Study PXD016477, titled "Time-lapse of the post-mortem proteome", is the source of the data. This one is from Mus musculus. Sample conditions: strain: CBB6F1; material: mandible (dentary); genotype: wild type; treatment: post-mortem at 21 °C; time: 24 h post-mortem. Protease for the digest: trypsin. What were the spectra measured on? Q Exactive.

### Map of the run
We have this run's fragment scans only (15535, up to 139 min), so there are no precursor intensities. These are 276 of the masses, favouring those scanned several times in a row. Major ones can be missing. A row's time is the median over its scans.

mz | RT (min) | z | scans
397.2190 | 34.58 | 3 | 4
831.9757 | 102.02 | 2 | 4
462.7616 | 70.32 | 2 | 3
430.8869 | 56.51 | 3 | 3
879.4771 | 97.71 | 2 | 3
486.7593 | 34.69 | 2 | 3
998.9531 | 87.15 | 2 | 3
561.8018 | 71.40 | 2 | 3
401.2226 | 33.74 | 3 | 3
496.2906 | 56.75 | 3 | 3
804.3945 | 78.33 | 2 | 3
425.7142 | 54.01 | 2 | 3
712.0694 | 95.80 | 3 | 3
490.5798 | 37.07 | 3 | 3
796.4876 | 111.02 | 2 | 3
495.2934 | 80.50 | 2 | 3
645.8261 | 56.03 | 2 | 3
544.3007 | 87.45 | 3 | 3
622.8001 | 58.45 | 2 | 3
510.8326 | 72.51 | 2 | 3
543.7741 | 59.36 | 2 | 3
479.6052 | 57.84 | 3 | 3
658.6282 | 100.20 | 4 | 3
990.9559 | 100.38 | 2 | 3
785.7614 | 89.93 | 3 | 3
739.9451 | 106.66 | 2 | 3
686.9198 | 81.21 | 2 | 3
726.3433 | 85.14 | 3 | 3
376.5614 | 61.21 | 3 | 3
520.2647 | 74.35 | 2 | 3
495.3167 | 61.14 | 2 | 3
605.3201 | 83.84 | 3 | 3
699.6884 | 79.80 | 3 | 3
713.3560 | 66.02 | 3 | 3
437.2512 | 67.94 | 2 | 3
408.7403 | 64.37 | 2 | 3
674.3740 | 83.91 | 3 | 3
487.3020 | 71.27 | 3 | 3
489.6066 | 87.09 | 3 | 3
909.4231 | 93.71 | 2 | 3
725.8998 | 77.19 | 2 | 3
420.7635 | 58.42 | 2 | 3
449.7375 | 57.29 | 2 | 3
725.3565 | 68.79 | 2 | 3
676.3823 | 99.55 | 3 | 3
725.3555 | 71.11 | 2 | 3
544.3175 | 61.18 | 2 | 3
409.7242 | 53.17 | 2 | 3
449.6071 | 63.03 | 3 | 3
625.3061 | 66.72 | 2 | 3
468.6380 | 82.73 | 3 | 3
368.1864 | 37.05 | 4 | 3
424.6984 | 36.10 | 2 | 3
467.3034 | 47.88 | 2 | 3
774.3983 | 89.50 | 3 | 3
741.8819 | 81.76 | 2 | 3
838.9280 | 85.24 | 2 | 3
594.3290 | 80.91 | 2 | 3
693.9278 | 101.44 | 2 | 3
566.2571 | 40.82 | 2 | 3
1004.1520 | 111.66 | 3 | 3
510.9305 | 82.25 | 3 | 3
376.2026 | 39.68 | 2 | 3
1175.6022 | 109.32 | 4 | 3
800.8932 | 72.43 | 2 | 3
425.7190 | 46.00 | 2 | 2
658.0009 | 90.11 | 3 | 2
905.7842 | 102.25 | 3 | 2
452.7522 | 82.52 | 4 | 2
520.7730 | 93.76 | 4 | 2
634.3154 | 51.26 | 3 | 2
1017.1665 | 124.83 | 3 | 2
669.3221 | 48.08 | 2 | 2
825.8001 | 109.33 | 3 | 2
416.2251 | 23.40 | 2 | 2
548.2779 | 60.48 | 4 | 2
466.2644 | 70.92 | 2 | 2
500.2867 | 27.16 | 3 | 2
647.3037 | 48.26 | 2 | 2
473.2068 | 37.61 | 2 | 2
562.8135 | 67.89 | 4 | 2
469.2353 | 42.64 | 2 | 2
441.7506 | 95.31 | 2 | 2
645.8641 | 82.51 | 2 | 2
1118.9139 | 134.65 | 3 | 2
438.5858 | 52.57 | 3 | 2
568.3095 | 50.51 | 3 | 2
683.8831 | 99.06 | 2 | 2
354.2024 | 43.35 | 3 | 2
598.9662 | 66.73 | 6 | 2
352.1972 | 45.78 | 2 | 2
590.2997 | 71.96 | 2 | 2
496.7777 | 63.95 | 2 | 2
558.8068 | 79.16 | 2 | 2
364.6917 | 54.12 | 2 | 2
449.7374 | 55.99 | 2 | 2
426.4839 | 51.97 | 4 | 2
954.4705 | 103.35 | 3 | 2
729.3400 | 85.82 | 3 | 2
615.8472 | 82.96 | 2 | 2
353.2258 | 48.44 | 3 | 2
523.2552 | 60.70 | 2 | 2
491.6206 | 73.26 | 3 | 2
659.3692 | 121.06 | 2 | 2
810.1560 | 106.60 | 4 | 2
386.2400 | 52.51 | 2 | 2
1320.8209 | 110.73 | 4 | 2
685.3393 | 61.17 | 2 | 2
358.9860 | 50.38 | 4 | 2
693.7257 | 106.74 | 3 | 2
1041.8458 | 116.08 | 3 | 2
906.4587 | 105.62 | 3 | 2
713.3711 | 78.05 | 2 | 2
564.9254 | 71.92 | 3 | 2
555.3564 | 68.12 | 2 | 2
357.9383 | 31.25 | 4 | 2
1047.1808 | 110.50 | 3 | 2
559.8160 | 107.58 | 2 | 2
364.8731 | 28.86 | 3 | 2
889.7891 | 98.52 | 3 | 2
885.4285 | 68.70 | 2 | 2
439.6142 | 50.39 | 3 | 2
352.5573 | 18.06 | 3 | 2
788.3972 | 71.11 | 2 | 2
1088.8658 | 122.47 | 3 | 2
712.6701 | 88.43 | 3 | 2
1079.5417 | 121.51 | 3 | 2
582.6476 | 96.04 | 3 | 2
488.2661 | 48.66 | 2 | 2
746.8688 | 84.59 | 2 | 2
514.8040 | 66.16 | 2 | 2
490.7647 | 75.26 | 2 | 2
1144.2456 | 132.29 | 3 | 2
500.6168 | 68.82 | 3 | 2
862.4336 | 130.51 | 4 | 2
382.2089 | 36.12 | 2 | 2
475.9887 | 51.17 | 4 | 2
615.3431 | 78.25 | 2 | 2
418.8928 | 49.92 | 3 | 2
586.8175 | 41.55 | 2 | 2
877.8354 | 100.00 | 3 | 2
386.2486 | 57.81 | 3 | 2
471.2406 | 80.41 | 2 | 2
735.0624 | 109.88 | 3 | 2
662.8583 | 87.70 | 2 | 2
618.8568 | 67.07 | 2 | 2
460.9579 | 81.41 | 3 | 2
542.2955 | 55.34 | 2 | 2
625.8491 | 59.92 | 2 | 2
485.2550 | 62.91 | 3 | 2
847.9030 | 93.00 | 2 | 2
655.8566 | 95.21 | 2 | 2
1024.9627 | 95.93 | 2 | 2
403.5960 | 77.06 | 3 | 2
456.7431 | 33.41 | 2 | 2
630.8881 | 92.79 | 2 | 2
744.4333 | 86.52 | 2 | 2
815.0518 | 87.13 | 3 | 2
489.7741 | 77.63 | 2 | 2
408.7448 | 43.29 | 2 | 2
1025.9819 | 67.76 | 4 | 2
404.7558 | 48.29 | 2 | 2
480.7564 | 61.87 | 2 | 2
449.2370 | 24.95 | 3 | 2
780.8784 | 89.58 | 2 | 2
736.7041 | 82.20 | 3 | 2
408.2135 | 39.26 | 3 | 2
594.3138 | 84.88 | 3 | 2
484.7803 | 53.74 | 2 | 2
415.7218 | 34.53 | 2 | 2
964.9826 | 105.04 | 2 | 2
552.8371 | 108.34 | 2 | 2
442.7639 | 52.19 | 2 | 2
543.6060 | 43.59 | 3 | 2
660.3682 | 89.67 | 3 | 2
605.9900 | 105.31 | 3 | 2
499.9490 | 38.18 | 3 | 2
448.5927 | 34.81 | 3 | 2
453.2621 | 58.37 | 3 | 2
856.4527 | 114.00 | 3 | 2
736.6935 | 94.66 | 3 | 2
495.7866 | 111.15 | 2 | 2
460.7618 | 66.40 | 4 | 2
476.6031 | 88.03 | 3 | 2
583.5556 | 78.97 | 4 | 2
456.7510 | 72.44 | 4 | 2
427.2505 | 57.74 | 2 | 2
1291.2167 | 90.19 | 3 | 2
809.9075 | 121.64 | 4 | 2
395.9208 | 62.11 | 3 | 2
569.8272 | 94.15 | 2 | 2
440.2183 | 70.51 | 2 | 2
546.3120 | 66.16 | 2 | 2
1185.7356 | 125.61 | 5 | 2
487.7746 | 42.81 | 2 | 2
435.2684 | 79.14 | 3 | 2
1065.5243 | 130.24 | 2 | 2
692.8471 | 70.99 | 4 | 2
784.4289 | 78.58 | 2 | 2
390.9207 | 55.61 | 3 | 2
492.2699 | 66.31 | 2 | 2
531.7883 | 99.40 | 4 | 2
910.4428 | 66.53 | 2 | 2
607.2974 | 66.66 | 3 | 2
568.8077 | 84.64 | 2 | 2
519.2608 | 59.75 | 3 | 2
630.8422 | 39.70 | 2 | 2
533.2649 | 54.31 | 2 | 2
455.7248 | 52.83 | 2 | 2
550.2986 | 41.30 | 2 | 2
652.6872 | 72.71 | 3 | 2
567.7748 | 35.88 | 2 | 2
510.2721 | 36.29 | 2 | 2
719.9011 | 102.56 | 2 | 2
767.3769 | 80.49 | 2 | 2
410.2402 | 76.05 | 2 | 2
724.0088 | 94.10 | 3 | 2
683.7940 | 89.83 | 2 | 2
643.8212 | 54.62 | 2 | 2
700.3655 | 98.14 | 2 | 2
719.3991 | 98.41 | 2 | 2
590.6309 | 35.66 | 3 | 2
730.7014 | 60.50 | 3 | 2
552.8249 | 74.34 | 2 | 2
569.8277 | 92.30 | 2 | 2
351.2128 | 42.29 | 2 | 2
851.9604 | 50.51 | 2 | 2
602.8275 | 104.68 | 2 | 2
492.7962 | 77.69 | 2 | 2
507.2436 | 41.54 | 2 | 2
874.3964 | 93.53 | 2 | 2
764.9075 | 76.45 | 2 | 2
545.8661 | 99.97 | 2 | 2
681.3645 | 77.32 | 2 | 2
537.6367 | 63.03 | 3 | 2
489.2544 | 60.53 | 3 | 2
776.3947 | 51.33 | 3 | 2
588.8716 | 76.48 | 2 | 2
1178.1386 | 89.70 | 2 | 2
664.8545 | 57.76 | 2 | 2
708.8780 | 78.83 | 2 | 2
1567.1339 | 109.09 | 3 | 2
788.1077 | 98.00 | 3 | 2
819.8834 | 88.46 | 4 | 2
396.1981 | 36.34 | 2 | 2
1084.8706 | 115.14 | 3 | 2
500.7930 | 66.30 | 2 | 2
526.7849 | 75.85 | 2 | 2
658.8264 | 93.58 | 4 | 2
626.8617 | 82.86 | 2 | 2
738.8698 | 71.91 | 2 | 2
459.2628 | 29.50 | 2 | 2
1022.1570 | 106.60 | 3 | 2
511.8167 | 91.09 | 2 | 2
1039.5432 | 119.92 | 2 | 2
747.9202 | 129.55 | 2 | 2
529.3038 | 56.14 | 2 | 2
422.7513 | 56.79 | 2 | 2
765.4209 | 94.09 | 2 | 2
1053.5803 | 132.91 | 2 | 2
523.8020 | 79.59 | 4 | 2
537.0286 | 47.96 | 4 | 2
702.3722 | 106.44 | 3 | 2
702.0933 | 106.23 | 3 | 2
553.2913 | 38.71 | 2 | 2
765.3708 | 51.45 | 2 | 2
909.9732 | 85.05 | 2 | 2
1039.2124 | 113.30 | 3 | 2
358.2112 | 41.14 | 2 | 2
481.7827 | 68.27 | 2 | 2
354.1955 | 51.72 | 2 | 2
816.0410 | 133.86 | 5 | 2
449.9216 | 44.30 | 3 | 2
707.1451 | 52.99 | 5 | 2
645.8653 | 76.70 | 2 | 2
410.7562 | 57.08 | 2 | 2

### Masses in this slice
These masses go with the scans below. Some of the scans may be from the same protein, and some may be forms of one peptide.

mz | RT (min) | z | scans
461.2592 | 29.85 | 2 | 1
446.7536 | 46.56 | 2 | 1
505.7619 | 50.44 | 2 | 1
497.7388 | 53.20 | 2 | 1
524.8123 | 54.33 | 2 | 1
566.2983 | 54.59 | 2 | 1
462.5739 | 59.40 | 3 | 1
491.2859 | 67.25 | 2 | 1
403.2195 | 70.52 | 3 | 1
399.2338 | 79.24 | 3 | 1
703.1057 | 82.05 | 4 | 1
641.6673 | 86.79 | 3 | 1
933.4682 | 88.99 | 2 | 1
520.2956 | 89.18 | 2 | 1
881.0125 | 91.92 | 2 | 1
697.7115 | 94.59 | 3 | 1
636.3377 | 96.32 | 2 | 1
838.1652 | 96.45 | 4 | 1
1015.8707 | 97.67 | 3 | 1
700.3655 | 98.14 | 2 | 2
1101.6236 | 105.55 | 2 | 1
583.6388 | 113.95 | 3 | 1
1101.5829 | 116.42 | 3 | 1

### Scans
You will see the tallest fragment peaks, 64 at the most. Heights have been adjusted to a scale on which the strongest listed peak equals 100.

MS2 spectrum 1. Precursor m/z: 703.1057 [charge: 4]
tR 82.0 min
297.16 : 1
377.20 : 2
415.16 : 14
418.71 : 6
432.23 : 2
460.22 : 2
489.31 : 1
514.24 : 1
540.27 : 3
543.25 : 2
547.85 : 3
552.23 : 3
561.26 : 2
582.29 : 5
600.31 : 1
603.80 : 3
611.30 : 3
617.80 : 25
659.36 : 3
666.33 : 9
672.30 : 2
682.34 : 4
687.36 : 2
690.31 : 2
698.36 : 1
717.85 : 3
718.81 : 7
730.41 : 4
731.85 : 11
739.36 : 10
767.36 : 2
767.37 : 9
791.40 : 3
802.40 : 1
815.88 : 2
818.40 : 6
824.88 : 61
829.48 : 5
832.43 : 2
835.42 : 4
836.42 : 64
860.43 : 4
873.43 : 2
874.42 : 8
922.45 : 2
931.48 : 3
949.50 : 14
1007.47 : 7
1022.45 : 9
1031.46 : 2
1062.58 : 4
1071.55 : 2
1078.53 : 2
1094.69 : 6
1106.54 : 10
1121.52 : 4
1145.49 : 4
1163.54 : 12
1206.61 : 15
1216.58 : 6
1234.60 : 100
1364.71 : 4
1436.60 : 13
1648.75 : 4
Peak labels: 377.20 -> y(3); 540.27 -> y(4); 611.30 -> y(5); 682.34 -> y(6); 739.36 -> y(7); 836.42 -> y(8); 418.71 -> y(8)++; 949.50 -> y(9); 1062.58 -> y(10); 698.36 -> b(6); 835.42 -> b(7); 1007.47 -> b(9); 1106.54 -> b(10); 582.29 -> b(11)++; 1234.60 -> b(12); 617.80 -> b(12)++; 666.33 -> b(13)++; 731.85 -> b(14)++; 767.37 -> b(15)++; 1648.75 -> b(16); 824.88 -> b(16)++; 874.42 -> b(17)++; 818.40 -> b(7)-NH3; 1216.58 -> b(12)-H2O; 815.88 -> b(16)-H2O++; 1206.61 -> a(12); 297.16 -> internal PGAA; 415.16 -> internal PMAD; 460.22 -> internal PGAAY; 514.24 -> internal PMADV
Plausible peptides:
- IVYQGHHGDVGAPMADVILPGAAYTEK, secure, 99%
Source protein: NADH-ubiquinone oxidoreductase 75 kDa subunit, mitochondrial (Ndufs1, Q91VD9)

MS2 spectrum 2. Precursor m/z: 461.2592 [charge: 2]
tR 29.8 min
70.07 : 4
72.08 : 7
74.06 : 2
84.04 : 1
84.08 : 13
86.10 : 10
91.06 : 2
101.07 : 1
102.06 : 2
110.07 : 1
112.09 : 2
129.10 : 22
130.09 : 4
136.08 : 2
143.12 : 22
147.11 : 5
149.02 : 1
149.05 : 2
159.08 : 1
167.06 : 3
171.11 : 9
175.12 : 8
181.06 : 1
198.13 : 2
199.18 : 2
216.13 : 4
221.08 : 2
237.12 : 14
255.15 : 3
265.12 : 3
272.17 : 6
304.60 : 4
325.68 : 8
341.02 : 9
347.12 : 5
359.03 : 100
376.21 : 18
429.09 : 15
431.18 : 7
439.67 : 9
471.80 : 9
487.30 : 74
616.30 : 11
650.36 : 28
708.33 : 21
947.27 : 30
Peak labels: 175.12 -> y(1); 272.17 -> y(2); 487.30 -> y(4); 376.21 -> y(6)++; 171.11 -> b(2); 650.36 -> b(6); 325.68 -> b(6)++; 255.15 -> y(2)-NH3; 143.12 -> a(2); 70.07 -> imm(P); 72.08 -> imm(V); 74.06 -> imm(T); 84.08 -> imm(K-NH3); 112.09 -> imm(R-NH3); 136.08 -> imm(Y)
Plausible peptides:
- AVTYSKPR, favoured, 80%
- other, outside chance, 20%
Source protein: ATP synthase F(0) complex subunit g, mitochondrial (Atp5mg, Q9CPQ8), if the peptide is right

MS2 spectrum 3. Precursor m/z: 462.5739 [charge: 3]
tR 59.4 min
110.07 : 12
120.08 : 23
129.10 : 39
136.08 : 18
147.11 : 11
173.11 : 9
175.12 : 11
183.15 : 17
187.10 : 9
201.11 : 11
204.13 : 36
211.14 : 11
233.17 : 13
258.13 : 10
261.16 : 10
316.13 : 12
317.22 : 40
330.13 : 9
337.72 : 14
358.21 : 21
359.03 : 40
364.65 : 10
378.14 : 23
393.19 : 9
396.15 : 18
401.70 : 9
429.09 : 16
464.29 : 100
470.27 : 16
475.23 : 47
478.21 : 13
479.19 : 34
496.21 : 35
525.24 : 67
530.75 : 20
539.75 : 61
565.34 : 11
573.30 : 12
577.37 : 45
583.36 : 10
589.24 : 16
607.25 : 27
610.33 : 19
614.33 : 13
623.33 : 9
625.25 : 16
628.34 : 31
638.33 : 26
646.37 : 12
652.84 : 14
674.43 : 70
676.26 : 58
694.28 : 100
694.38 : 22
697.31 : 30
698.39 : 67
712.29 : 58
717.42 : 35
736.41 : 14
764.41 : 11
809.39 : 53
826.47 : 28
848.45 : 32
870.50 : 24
Peak labels: 147.11 -> y(1); 204.13 -> y(2); 317.22 -> y(3); 464.29 -> y(4); 577.37 -> y(5); 674.43 -> y(6); 337.72 -> y(6)++; 396.15 -> b(3); 625.25 -> b(5); 712.29 -> b(6); 129.10 -> y(1)-H2O; 378.14 -> b(3)-H2O; 479.19 -> b(4)-H2O; 607.25 -> b(5)-H2O; 694.28 -> b(6)-H2O; 358.21 -> internal PIF; 496.21 -> internal EHTQ; 110.07 -> imm(H); 120.08 -> imm(F)
Plausible peptides:
- EEHTQSPIFLGK, secure, 99%
Source protein: Alpha-1-antitrypsin 1-1 (Serpina1a, P07758)

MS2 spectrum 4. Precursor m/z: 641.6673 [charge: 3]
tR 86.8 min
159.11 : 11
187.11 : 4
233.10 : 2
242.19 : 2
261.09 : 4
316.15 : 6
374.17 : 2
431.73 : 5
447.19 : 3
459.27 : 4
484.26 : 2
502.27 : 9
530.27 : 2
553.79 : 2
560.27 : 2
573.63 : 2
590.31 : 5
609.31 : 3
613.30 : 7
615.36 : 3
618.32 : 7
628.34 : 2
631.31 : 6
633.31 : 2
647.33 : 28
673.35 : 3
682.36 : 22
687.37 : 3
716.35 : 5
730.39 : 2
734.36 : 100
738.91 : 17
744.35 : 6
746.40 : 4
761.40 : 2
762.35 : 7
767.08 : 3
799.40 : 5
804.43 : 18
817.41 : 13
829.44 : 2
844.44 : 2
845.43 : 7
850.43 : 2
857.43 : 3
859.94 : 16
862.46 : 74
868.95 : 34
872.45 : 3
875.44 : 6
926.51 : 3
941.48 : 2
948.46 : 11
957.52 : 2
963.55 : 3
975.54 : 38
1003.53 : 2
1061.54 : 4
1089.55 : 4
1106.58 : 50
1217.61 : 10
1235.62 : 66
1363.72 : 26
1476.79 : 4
Peak labels: 459.27 -> y(4); 590.31 -> y(5); 647.33 -> y(6); 734.36 -> y(7); 862.46 -> y(8); 431.73 -> y(8)++; 975.54 -> y(9); 1106.58 -> y(10); 553.79 -> y(10)++; 1235.62 -> y(11); 618.32 -> y(11)++; 1363.72 -> y(12); 682.36 -> y(12)++; 738.91 -> y(13)++; 804.43 -> y(14)++; 868.95 -> y(15)++; 187.11 -> b(2); 316.15 -> b(3); 447.19 -> b(4); 560.27 -> b(5); 817.41 -> b(7); 948.46 -> b(8); 1061.54 -> b(9); 716.35 -> y(7)-H2O; 844.44 -> y(8)-H2O; 845.43 -> y(8)-NH3; 1089.55 -> y(10)-NH3; 1217.61 -> y(11)-H2O; 609.31 -> y(11)-H2O++; 673.35 -> y(12)-H2O++; 730.39 -> y(13)-NH3++; 859.94 -> y(15)-H2O++; 799.40 -> b(7)-H2O; 159.11 -> a(2); 233.10 -> internal EM-CO; 242.19 -> internal LK; 261.09 -> internal EM; 374.17 -> internal EML; 502.27 -> internal EMLK
Plausible peptides:
- SVEMLKEMIKSGMNVAR, secure, 99%
Source protein: Pyruvate kinase PKM (Pkm, P52480)

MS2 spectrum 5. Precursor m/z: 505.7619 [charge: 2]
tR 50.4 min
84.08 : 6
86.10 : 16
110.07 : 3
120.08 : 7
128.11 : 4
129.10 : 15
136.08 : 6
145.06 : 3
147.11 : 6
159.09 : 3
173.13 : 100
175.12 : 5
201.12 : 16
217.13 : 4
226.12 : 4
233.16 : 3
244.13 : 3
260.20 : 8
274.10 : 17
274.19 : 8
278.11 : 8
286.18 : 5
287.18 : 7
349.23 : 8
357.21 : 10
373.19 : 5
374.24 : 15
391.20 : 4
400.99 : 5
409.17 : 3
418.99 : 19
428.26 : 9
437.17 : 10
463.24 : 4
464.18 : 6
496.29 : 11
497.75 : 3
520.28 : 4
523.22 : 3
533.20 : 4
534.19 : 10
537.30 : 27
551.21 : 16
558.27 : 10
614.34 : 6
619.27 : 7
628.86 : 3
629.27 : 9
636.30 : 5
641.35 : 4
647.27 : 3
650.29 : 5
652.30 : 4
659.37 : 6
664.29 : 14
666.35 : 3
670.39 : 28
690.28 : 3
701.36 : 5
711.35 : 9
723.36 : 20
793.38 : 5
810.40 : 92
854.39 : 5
Peak labels: 147.11 -> y(1); 260.20 -> y(2); 374.24 -> y(3); 537.30 -> y(4); 666.35 -> y(5); 723.36 -> y(6); 810.40 -> y(7); 201.12 -> b(2); 129.10 -> y(1)-H2O; 357.21 -> y(3)-NH3; 520.28 -> y(4)-NH3; 793.38 -> y(7)-NH3; 619.27 -> b(6)-H2O; 173.13 -> a(2); 145.06 -> internal SG; 274.10 -> internal SGE; 278.11 -> internal YN; 391.20 -> internal YNL; 437.17 -> internal SGEY; 464.18 -> internal GEYN; 84.08 -> imm(K-NH3); 86.10 -> imm(L/I); 136.08 -> imm(Y)
Plausible peptides:
- SISGEYNLK, secure, 99%
Source protein: Alpha-1-antitrypsin 1-1 (Serpina1a, P07758) (or a close relative)

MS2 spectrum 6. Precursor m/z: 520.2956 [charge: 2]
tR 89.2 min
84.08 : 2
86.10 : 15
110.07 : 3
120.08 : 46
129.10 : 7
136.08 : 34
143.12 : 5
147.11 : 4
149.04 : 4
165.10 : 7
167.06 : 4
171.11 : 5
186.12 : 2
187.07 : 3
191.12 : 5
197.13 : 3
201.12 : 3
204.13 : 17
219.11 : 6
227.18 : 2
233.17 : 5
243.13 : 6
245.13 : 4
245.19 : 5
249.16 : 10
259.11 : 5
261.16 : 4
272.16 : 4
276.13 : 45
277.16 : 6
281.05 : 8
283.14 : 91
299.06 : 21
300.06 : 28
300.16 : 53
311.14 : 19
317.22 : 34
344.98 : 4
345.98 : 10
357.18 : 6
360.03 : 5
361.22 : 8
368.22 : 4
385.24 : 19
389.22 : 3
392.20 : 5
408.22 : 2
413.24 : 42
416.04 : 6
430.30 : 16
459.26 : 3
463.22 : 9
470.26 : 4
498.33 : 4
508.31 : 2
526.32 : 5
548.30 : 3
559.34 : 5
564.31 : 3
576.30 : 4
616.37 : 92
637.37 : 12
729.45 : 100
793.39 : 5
Peak labels: 147.11 -> y(1); 204.13 -> y(2); 317.22 -> y(3); 430.30 -> y(4); 559.34 -> y(5); 616.37 -> y(6); 729.45 -> y(7); 311.14 -> b(2); 129.10 -> y(1)-H2O; 186.12 -> y(2)-H2O; 283.14 -> a(2); 143.12 -> internal IG-CO; 171.11 -> internal IG; 187.07 -> internal GE; 227.18 -> internal II; 243.13 -> internal EI; 300.16 -> internal IGE; 413.24 -> internal IGEI; 463.22 -> internal YIGE; 84.08 -> imm(K-NH3); 86.10 -> imm(L/I); 120.08 -> imm(F); 136.08 -> imm(Y)
Plausible peptides:
- FYIGEIIGK, secure, 99%
Source protein: ATP synthase F(0) complex subunit g, mitochondrial (Atp5mg, Q9CPQ8)

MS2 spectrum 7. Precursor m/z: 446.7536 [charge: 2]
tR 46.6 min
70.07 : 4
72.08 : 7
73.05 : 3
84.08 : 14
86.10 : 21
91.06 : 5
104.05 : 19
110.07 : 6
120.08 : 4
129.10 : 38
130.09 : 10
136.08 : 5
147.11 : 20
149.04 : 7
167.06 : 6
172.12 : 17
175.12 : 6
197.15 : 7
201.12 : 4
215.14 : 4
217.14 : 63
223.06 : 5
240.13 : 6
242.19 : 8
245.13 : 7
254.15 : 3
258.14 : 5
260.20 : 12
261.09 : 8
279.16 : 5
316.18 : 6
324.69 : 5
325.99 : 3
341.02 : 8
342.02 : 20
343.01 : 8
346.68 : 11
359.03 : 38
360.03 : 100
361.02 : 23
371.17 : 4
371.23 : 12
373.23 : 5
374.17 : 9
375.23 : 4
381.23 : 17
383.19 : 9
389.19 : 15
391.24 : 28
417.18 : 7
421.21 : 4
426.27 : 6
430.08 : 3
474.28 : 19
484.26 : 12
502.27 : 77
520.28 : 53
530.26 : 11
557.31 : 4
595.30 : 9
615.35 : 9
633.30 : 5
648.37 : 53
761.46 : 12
Peak labels: 147.11 -> y(1); 260.20 -> y(2); 391.24 -> y(3); 520.28 -> y(4); 648.37 -> y(5); 324.69 -> y(5)++; 761.46 -> y(6); 381.23 -> y(6)++; 245.13 -> b(2); 373.23 -> b(3); 502.27 -> b(4); 129.10 -> y(1)-H2O; 130.09 -> y(1)-NH3; 242.19 -> y(2)-H2O; 316.18 -> y(5)-NH3++; 484.26 -> b(4)-H2O; 217.14 -> a(2); 474.28 -> a(4); 240.13 -> internal KE-H2O; 258.14 -> internal KE; 261.09 -> internal EM; 371.17 -> internal KEM-H2O; 371.23 -> internal LKE; 374.17 -> internal EMI; 389.19 -> internal KEM; 84.08 -> imm(K-NH3); 86.10 -> imm(L/I); 104.05 -> imm(M)
Plausible peptides:
- MLKEMIK, secure, 99%
Source protein: Pyruvate kinase PKM (Pkm, P52480)

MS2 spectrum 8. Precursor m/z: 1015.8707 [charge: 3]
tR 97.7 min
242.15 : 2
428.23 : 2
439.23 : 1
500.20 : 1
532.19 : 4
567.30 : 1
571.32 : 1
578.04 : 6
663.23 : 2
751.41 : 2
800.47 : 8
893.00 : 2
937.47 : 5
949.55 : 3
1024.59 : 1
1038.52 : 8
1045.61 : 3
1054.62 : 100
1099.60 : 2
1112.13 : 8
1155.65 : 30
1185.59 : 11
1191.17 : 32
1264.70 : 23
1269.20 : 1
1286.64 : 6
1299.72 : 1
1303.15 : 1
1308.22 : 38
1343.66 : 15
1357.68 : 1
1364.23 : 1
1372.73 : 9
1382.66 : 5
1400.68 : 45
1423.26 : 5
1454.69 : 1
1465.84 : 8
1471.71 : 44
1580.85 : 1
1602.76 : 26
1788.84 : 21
Peak labels: 571.32 -> y(5); 800.47 -> y(7); 1099.60 -> y(10); 1465.84 -> y(14); 893.00 -> y(16)++; 949.55 -> y(17)++; 1054.62 -> y(19)++; 1112.13 -> y(20)++; 1155.65 -> y(21)++; 1191.17 -> y(22)++; 1264.70 -> y(23)++; 1308.22 -> y(24)++; 1372.73 -> y(25)++; 1423.26 -> y(26)++; 1045.61 -> y(19)-H2O++; 1299.72 -> y(24)-NH3++; 1364.23 -> y(25)-NH3++; 500.20 -> b(5)-H2O
Plausible peptides:
- EATESFASDPILYRPVAVALDTKGPEIR, secure, 99%
Source protein: Pyruvate kinase PKM (Pkm, P52480)
Further peaks fit a co-eluting peptide: LQWMAGGTFTGEALQYTR (2+, m/z 1015.50): 242.15 -> b(2); 428.23 -> b(3); 439.23 -> y(3); 751.41 -> y(6); 937.47 -> y(8); 1038.52 -> y(9); 1185.59 -> y(10); 1286.64 -> y(11); 1343.66 -> y(12); 1400.68 -> y(13); 1471.71 -> y(14); 1602.76 -> y(15); 1788.84 -> y(16)

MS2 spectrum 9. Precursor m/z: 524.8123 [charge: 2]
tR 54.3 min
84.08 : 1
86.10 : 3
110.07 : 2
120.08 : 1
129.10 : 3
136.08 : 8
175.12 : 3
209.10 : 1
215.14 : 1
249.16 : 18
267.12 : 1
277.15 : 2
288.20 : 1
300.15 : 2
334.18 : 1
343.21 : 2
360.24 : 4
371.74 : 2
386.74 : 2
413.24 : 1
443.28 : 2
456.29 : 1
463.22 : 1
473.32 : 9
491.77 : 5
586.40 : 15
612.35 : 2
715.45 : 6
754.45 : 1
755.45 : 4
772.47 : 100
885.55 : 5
Peak labels: 175.12 -> y(1); 360.24 -> y(3); 473.32 -> y(4); 586.40 -> y(5); 715.45 -> y(6); 772.47 -> y(7); 386.74 -> y(7)++; 885.55 -> y(8); 443.28 -> y(8)++; 277.15 -> b(2); 334.18 -> b(3); 463.22 -> b(4); 343.21 -> y(3)-NH3; 456.29 -> y(4)-NH3; 754.45 -> y(7)-H2O; 249.16 -> a(2); 300.15 -> internal IGE; 413.24 -> internal IGEI; 84.08 -> imm(K-NH3); 86.10 -> imm(L/I); 136.08 -> imm(Y)
Plausible peptides:
- YIGEIIGKR, secure, 99%
Source protein: ATP synthase F(0) complex subunit g, mitochondrial (Atp5mg, Q9CPQ8)

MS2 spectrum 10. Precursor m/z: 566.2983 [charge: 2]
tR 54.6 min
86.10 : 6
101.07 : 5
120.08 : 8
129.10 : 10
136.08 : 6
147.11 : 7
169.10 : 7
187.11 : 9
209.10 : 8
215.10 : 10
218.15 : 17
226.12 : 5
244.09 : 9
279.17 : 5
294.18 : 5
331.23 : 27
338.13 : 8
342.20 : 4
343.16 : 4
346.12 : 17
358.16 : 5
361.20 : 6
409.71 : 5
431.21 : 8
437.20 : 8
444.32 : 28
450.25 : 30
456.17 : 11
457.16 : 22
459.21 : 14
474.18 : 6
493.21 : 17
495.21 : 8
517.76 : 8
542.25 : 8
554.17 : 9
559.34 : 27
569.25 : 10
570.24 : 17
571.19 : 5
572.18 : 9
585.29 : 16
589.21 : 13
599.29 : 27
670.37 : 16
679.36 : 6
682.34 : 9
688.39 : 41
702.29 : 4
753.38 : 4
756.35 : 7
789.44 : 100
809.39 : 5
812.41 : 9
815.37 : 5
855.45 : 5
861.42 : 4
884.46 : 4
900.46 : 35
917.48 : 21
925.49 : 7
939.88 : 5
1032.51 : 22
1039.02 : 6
Peak labels: 147.11 -> y(1); 218.15 -> y(2); 331.23 -> y(3); 444.32 -> y(4); 559.34 -> y(5); 688.39 -> y(6); 789.44 -> y(7); 1032.51 -> y(9); 215.10 -> b(2); 343.16 -> b(3); 129.10 -> y(1)-H2O; 670.37 -> y(6)-H2O; 900.46 -> y(8)-NH3; 450.25 -> y(8)-H2O++; 187.11 -> a(2); 244.09 -> internal DQ; 342.20 -> internal DIL; 346.12 -> internal TED; 358.16 -> internal EDI; 459.21 -> internal TEDI; 474.18 -> internal DQTE; 86.10 -> imm(L/I); 101.07 -> imm(Q)
Plausible peptides:
- VDQTEDILAK, secure, 99%
Source protein: Hydroxyacyl-coenzyme A dehydrogenase, mitochondrial (Hadh, Q61425)

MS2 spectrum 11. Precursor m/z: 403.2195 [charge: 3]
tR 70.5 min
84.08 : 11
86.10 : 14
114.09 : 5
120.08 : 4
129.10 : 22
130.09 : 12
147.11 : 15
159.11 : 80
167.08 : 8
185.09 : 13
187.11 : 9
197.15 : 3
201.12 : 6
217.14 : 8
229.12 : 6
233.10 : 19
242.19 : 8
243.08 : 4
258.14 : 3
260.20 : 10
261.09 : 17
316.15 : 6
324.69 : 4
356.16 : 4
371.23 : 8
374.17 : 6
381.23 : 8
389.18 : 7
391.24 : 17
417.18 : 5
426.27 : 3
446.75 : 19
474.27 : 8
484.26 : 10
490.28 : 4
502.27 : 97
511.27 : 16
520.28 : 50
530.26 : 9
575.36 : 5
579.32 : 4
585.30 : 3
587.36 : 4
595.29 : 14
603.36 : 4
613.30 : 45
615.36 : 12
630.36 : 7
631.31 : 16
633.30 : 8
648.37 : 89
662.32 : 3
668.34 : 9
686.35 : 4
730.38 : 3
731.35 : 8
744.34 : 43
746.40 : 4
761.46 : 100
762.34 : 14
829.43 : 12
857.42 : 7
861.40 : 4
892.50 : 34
Relative to scan 7, this peptide measures about 315.14 Da heavier. The peaks in common include that scan's y(1), y(2), y(3), y(4), y(5), y(5)++, y(6) and y(6)++.
Peak labels: 147.11 -> y(1); 260.20 -> y(2); 391.24 -> y(3); 520.28 -> y(4); 648.37 -> y(5); 324.69 -> y(5)++; 761.46 -> y(6); 381.23 -> y(6)++; 892.50 -> y(7); 446.75 -> y(7)++; 511.27 -> y(8)++; 187.11 -> b(2); 316.15 -> b(3); 129.10 -> y(1)-H2O; 130.09 -> y(1)-NH3; 242.19 -> y(2)-H2O; 502.27 -> y(4)-H2O; 159.11 -> a(2); 201.12 -> internal VE-CO; 229.12 -> internal VE; 233.10 -> internal EM-CO; 243.08 -> internal EM-H2O; 258.14 -> internal KE; 261.09 -> internal EM; 356.16 -> internal EML-H2O; 371.23 -> internal LKE; 374.17 -> internal EML; 389.18 -> internal KEM; 84.08 -> imm(K-NH3); 86.10 -> imm(L/I)
Plausible peptides:
- SVEMLKEMIK, secure, 99%
Source protein: Pyruvate kinase PKM (Pkm, P52480)

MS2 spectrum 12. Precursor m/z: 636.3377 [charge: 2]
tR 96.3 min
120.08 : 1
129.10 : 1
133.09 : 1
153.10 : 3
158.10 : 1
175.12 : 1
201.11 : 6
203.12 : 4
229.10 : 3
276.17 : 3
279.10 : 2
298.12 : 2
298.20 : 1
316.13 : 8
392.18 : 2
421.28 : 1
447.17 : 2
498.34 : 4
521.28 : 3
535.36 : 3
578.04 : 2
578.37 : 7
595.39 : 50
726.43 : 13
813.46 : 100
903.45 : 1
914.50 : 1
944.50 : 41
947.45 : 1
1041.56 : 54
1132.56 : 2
Peak labels: 175.12 -> y(1); 498.34 -> y(4); 595.39 -> y(5); 298.20 -> y(5)++; 726.43 -> y(6); 813.46 -> y(7); 944.50 -> y(8); 1041.56 -> y(9); 521.28 -> y(9)++; 578.37 -> y(5)-NH3; 203.12 -> a(2); 201.11 -> internal PM-CO; 229.10 -> internal PM; 298.12 -> internal PMS-H2O; 316.13 -> internal PMS; 421.28 -> internal PPIL; 447.17 -> internal PMSM
Plausible peptides:
- MVPMSMPPILR, secure, 99%
Source protein: Alpha-1-antitrypsin 1-1 (Serpina1a, P07758)

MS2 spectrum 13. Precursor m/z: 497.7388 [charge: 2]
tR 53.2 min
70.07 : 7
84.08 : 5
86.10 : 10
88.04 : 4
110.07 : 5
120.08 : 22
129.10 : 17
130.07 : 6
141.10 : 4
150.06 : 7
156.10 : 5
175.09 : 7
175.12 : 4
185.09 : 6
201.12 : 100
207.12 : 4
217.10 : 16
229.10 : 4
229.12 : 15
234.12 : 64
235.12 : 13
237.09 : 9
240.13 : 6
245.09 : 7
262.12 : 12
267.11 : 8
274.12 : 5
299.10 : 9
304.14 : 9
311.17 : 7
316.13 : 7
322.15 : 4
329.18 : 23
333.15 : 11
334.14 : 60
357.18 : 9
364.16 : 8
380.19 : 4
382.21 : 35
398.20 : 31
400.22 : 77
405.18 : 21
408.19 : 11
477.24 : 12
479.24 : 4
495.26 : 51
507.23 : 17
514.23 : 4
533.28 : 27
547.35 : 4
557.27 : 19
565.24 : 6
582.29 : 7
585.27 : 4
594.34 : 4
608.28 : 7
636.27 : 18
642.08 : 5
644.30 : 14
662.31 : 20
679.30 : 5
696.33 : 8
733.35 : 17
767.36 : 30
Peak labels: 150.06 -> y(1); 237.09 -> y(2); 334.14 -> y(3); 405.18 -> y(4); 533.28 -> y(5); 662.31 -> y(6); 733.35 -> y(7); 262.12 -> b(2); 333.15 -> b(3); 245.09 -> b(2)-NH3; 316.13 -> b(3)-NH3; 644.30 -> b(6)-NH3; 234.12 -> a(2); 311.17 -> internal AEK-H2O; 329.18 -> internal AEK; 400.22 -> internal AEKA; 70.07 -> imm(P); 84.08 -> imm(K-NH3); 120.08 -> imm(F)
Plausible peptides:
- NFAEKAPSM, secure, 99%
Source protein: ATP synthase F(0) complex subunit g, mitochondrial (Atp5mg, Q9CPQ8)

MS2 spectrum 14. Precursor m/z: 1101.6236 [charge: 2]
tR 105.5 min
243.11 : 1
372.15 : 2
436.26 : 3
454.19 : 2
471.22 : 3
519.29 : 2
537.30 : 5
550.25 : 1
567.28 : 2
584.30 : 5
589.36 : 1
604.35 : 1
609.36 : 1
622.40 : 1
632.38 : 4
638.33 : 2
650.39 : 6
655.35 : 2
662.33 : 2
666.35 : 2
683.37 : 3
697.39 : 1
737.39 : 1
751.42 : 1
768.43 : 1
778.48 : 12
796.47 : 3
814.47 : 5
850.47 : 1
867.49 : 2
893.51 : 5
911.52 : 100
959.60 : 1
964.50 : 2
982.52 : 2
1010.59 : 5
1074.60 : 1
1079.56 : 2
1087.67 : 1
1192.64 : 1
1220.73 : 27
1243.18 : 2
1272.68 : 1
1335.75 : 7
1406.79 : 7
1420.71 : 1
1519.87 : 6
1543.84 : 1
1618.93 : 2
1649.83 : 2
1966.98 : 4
Peak labels: 589.36 -> y(5); 814.47 -> y(7); 911.52 -> y(8); 1010.59 -> y(9); 1220.73 -> y(11); 1335.75 -> y(12); 1406.79 -> y(13); 1519.87 -> y(14); 584.30 -> b(5); 683.37 -> b(6); 867.49 -> b(8); 982.52 -> b(9); 1079.56 -> b(10); 893.51 -> y(8)-H2O; 567.28 -> b(5)-NH3; 666.35 -> b(6)-NH3; 850.47 -> b(8)-NH3; 964.50 -> b(9)-H2O; 243.11 -> internal NQ; 372.15 -> internal NQE; 436.26 -> internal PPQL; 471.22 -> internal VNQE; 537.30 -> internal PPQLT; 632.38 -> internal PLVPPQ; 650.39 -> internal PPQLTI
Plausible peptides:
- LVNQEVLADPLVPPQLTIKD, secure, 99%
Source protein: NADH-ubiquinone oxidoreductase 75 kDa subunit, mitochondrial (Ndufs1, Q91VD9)

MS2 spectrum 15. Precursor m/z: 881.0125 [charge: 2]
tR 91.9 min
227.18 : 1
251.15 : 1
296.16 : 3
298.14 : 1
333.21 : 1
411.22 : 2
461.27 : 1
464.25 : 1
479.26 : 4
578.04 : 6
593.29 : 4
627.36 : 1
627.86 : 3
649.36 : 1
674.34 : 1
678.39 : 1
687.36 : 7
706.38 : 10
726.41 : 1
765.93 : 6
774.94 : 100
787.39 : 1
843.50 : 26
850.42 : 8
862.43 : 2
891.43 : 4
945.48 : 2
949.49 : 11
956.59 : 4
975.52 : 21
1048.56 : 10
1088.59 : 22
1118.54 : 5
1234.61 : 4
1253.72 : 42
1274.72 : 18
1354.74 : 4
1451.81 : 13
Peak labels: 333.21 -> y(3); 461.27 -> y(4); 843.50 -> y(8); 956.59 -> y(9); 1253.72 -> y(12); 627.36 -> y(12)++; 1354.74 -> y(13); 1451.81 -> y(14); 726.41 -> y(14)++; 774.94 -> y(15)++; 765.93 -> y(15)-H2O++; 296.16 -> internal PPT; 298.14 -> internal PAE; 411.22 -> internal PAEI; 464.25 -> internal PPTPA; 593.29 -> internal PPTPAE
Plausible peptides:
- LVPPTPAEIPTAIQSVK, secure, 99%
Source protein: ATP synthase F(0) complex subunit g, mitochondrial (Atp5mg, Q9CPQ8)

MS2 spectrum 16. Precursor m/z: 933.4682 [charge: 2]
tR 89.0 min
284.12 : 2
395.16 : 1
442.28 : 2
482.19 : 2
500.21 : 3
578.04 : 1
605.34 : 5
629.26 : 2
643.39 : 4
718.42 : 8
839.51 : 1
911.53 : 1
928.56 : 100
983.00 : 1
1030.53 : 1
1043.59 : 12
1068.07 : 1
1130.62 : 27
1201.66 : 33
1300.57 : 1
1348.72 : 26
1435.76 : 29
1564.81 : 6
Peak labels: 442.28 -> y(4); 605.34 -> y(5); 718.42 -> y(6); 928.56 -> y(8); 1043.59 -> y(9); 1130.62 -> y(10); 1201.66 -> y(11); 1348.72 -> y(12); 1435.76 -> y(13); 1564.81 -> y(14); 911.53 -> y(8)-NH3; 284.12 -> b(3)-H2O; 500.21 -> b(5)-H2O; 643.39 -> internal PILYR
Plausible peptides:
- EATESFASDPILYRPVA, secure, 99%
Source protein: Pyruvate kinase PKM (Pkm, P52480)

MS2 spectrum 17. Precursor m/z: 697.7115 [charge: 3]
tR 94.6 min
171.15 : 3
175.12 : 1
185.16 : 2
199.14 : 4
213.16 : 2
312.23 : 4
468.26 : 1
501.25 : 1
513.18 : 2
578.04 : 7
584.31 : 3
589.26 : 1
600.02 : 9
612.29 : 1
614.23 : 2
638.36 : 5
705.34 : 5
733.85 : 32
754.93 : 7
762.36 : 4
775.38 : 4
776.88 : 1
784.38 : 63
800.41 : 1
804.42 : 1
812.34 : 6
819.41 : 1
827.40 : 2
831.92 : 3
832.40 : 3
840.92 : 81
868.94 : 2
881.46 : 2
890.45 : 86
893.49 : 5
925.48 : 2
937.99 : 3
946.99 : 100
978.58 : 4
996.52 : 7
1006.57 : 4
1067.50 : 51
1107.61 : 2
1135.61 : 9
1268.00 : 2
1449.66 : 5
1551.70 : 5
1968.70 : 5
Peak labels: 175.12 -> y(1); 1067.50 -> y(10); 705.34 -> y(12)++; 733.85 -> y(13)++; 784.38 -> y(14)++; 840.92 -> y(15)++; 890.45 -> y(16)++; 946.99 -> y(17)++; 996.52 -> y(18)++; 199.14 -> b(2); 312.23 -> b(3); 893.49 -> b(17)++; 775.38 -> y(14)-H2O++; 831.92 -> y(15)-H2O++; 832.40 -> y(15)-NH3++; 937.99 -> y(17)-H2O++; 171.15 -> a(2); 185.16 -> internal VI-CO; 213.16 -> internal VI
Plausible peptides:
- VVIVLTGWRPGSGFTNTMR, secure, 99%
Source protein: Pyruvate kinase PKM (Pkm, P52480)

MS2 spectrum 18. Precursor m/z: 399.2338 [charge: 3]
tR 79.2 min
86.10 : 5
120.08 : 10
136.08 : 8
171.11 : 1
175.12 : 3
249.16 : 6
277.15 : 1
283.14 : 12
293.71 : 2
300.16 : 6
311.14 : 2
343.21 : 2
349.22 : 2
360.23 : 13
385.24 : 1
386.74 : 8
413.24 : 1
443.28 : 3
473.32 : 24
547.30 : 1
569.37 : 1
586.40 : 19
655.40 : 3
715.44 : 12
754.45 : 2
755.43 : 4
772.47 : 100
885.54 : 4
Against scan 9, this peptide measures about 147.07 Da heavier. The peaks in common include scan 9's y(1), y(3), y(4), y(5), y(6), y(7), y(7)++ and y(8)++.
Peak labels: 175.12 -> y(1); 360.23 -> y(3); 473.32 -> y(4); 586.40 -> y(5); 293.71 -> y(5)++; 715.44 -> y(6); 772.47 -> y(7); 386.74 -> y(7)++; 443.28 -> y(8)++; 311.14 -> b(2); 343.21 -> y(3)-NH3; 569.37 -> y(5)-NH3; 349.22 -> y(6)-H2O++; 754.45 -> y(7)-H2O; 755.43 -> y(7)-NH3; 283.14 -> a(2); 171.11 -> internal IG; 249.16 -> internal YI-CO; 277.15 -> internal YI; 300.16 -> internal IGE; 413.24 -> internal IGEI; 86.10 -> imm(L/I); 120.08 -> imm(F); 136.08 -> imm(Y)
Plausible peptides:
- FYIGEIIGKR, secure, 99%
Source protein: ATP synthase F(0) complex subunit g, mitochondrial (Atp5mg, Q9CPQ8)

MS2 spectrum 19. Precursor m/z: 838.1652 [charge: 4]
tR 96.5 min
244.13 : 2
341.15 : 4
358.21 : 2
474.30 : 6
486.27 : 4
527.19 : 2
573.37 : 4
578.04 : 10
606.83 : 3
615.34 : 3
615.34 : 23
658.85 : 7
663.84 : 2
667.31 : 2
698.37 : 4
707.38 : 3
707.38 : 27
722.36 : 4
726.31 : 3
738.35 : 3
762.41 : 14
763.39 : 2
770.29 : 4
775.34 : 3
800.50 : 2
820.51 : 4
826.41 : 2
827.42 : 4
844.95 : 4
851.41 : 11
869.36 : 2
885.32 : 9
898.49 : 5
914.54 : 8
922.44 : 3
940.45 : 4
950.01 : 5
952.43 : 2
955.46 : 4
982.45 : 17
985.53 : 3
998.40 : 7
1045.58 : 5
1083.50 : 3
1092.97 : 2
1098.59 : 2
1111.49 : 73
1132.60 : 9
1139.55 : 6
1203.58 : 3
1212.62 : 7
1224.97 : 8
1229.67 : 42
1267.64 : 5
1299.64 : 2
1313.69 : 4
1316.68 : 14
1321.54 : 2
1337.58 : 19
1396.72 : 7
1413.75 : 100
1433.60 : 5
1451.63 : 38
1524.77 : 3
Peak labels: 474.30 -> y(4); 573.37 -> y(5); 800.50 -> y(7); 914.54 -> y(8); 1045.58 -> y(9); 1229.67 -> y(11); 615.34 -> y(11)++; 658.85 -> y(12)++; 1413.75 -> y(13); 707.38 -> y(13)++; 844.95 -> y(15)++; 950.01 -> y(17)++; 922.44 -> y(24)+++; 722.36 -> b(6); 851.41 -> b(7); 982.45 -> b(8); 1111.49 -> b(9); 1337.58 -> b(11); 1451.63 -> b(12); 726.31 -> b(12)++; 1212.62 -> y(11)-NH3; 606.83 -> y(11)-NH3++; 1396.72 -> y(13)-NH3; 698.37 -> y(13)-H2O++; 1524.77 -> y(14)-NH3; 762.41 -> y(14)-H2O++; 1433.60 -> b(12)-H2O; 1083.50 -> a(9); 341.15 -> internal PEN; 358.21 -> internal PLF; 486.27 -> internal PLFQ; 527.19 -> internal HEME
Plausible peptides:
- ILDGWHEMEPENPLFQPSPSMNNLVAQKK, secure, 99%
Source protein: Hydroxyacyl-coenzyme A dehydrogenase, mitochondrial (Hadh, Q61425)

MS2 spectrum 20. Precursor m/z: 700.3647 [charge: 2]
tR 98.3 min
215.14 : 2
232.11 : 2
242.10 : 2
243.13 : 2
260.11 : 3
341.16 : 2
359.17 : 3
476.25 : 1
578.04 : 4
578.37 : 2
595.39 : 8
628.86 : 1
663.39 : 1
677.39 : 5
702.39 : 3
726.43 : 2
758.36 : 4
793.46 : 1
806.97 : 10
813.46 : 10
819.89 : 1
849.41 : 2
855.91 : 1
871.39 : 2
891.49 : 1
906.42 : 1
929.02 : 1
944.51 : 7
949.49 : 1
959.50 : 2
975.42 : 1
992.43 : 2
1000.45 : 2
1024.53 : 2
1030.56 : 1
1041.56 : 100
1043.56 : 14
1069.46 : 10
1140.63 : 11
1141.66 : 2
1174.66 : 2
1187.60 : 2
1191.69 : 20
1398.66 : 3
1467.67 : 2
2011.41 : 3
Against scan 12, the neutral mass is about 128.05 Da heavier. The peaks in common include that scan's y(5), y(6), y(7), y(8) and y(9).
Peak labels: 595.39 -> y(5); 726.43 -> y(6); 813.46 -> y(7); 944.51 -> y(8); 1041.56 -> y(9); 1140.63 -> y(10); 260.11 -> b(2); 359.17 -> b(3); 578.37 -> y(5)-NH3; 1024.53 -> y(9)-NH3; 242.10 -> b(2)-H2O; 341.16 -> b(3)-H2O; 232.11 -> a(2)
Plausible peptides:
- QMVPMSMPPILR, secure, 99%
Source protein: Alpha-1-antitrypsin 1-1 (Serpina1a, P07758)

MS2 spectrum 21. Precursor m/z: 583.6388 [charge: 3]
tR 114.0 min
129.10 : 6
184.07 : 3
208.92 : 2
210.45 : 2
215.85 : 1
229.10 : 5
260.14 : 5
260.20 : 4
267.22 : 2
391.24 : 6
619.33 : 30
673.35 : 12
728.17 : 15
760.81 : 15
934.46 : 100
Peak labels: 260.20 -> y(2); 391.24 -> y(3); 619.33 -> y(5); 673.35 -> b(6); 934.46 -> b(8); 229.10 -> internal PM; 260.14 -> internal MK
Plausible peptides:
- FAGLHFFNPVPMMKL, probable, 90%
Source protein: Hydroxyacyl-coenzyme A dehydrogenase, mitochondrial (Hadh, Q61425)

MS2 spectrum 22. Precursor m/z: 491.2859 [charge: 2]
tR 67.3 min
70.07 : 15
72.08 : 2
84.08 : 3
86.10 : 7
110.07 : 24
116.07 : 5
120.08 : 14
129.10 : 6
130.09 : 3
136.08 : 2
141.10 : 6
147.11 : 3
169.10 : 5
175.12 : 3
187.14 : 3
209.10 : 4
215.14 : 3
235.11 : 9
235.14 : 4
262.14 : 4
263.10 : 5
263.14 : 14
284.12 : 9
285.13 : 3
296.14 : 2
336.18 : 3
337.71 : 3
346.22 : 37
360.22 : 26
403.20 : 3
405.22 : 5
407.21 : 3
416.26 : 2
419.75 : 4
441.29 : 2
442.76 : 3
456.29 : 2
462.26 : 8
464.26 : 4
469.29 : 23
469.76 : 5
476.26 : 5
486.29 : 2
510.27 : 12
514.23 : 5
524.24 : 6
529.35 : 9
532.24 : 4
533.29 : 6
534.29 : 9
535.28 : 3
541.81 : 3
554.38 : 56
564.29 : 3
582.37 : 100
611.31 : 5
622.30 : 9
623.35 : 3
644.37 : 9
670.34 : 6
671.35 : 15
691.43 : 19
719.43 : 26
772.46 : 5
Peak labels: 116.07 -> y(1); 263.14 -> y(2); 469.29 -> b(4); 582.37 -> b(5); 719.43 -> b(6); 360.22 -> b(6)++; 441.29 -> a(4); 554.38 -> a(5); 691.43 -> a(6); 70.07 -> imm(P); 86.10 -> imm(L/I); 110.07 -> imm(H); 120.08 -> imm(F)
Plausible peptides:
- RLAQIHFP, probable, 85%
- other, outside chance, 15%
Source protein: Alpha-1-antitrypsin 1-1 (Serpina1a, P07758) (or a close relative)

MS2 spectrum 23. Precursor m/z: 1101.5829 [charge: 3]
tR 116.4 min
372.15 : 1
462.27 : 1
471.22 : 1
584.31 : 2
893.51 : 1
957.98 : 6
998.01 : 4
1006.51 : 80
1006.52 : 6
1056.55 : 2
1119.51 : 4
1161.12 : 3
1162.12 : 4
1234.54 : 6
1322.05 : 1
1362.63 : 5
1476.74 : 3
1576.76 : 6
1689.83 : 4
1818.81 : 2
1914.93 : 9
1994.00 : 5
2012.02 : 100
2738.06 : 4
Peak labels: 462.27 -> y(4); 1119.51 -> y(9); 1234.54 -> y(10); 1362.63 -> y(11); 1576.76 -> y(13); 957.98 -> y(16)++; 2012.02 -> y(17); 1006.51 -> y(17)++; 1161.12 -> y(20)++; 584.31 -> b(5); 1994.00 -> y(17)-H2O; 998.01 -> y(17)-NH3++; 372.15 -> internal NQE; 471.22 -> internal VNQE
Plausible peptides:
- LVNQEVLADPLVPPQLTIKDFYMTDSISR, probable, 90%
Source protein: NADH-ubiquinone oxidoreductase 75 kDa subunit, mitochondrial (Ndufs1, Q91VD9)

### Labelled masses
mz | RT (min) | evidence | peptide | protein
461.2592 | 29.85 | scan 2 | AVTYSKPR (uncertain) | Atp5mg, if the peptide is right
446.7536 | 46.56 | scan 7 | MLKEMIK | Pkm
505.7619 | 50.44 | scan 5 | SISGEYNLK | Serpina1a (or a close relative)
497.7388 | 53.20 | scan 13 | NFAEKAPSM | Atp5mg
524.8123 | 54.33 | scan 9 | YIGEIIGKR | Atp5mg
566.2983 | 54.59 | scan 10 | VDQTEDILAK | Hadh
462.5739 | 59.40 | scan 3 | EEHTQSPIFLGK | Serpina1a
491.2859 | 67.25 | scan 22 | RLAQIHFP | Serpina1a (or a close relative)
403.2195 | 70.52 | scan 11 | SVEMLKEMIK | Pkm
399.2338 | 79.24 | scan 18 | FYIGEIIGKR | Atp5mg
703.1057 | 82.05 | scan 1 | IVYQGHHGDVGAPMADVILPGAAYTEK | Ndufs1
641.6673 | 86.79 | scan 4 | SVEMLKEMIKSGMNVAR | Pkm
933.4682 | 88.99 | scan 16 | EATESFASDPILYRPVA | Pkm
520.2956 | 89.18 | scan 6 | FYIGEIIGK | Atp5mg
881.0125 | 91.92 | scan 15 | LVPPTPAEIPTAIQSVK | Atp5mg
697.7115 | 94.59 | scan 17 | VVIVLTGWRPGSGFTNTMR | Pkm
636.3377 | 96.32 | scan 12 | MVPMSMPPILR | Serpina1a
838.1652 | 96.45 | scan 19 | ILDGWHEMEPENPLFQPSPSMNNLVAQKK | Hadh
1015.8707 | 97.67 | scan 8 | EATESFASDPILYRPVAVALDTKGPEIR | Pkm
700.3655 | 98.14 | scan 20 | QMVPMSMPPILR | Serpina1a
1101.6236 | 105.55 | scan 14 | LVNQEVLADPLVPPQLTIKD | Ndufs1
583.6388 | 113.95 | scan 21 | FAGLHFFNPVPMMKL | Hadh
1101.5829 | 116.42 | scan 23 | LVNQEVLADPLVPPQLTIKDFYMTDSISR | Ndufs1

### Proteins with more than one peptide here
- Scans 1, 14 and 23: 3 peptides of NADH-ubiquinone oxidoreductase 75 kDa subunit, mitochondrial (Ndufs1, Q91VD9). These scans cover residues 566-592 and 674-702 of its 727 residues.
- Scans 3, 5, 12, 20 and 22: 5 peptides of Alpha-1-antitrypsin 1-1 (Serpina1a, P07758). These scans cover residues 300-307, 310-318, 373-384 and 395-406 of its 413 residues. 2 of the peptides could also come from a close relative.
- Scans 4, 7, 8, 11, 16 and 17: 6 peptides of Pyruvate kinase PKM (Pkm, P52480). These scans cover residues 57-73, 93-120 and 508-526 of its 531 residues.
- Scans 6, 9, 13, 15 and 18: 5 peptides of ATP synthase F(0) complex subunit g, mitochondrial (Atp5mg, Q9CPQ8). These scans cover residues 7-15, 38-54 and 87-96 of its 103 residues. Scan 2 may belong here too.
- Scans 10, 19 and 21: 3 peptides of Hydroxyacyl-coenzyme A dehydrogenase, mitochondrial (Hadh, Q61425). These scans cover residues 56-65, 166-180 and 273-301 of its 314 residues.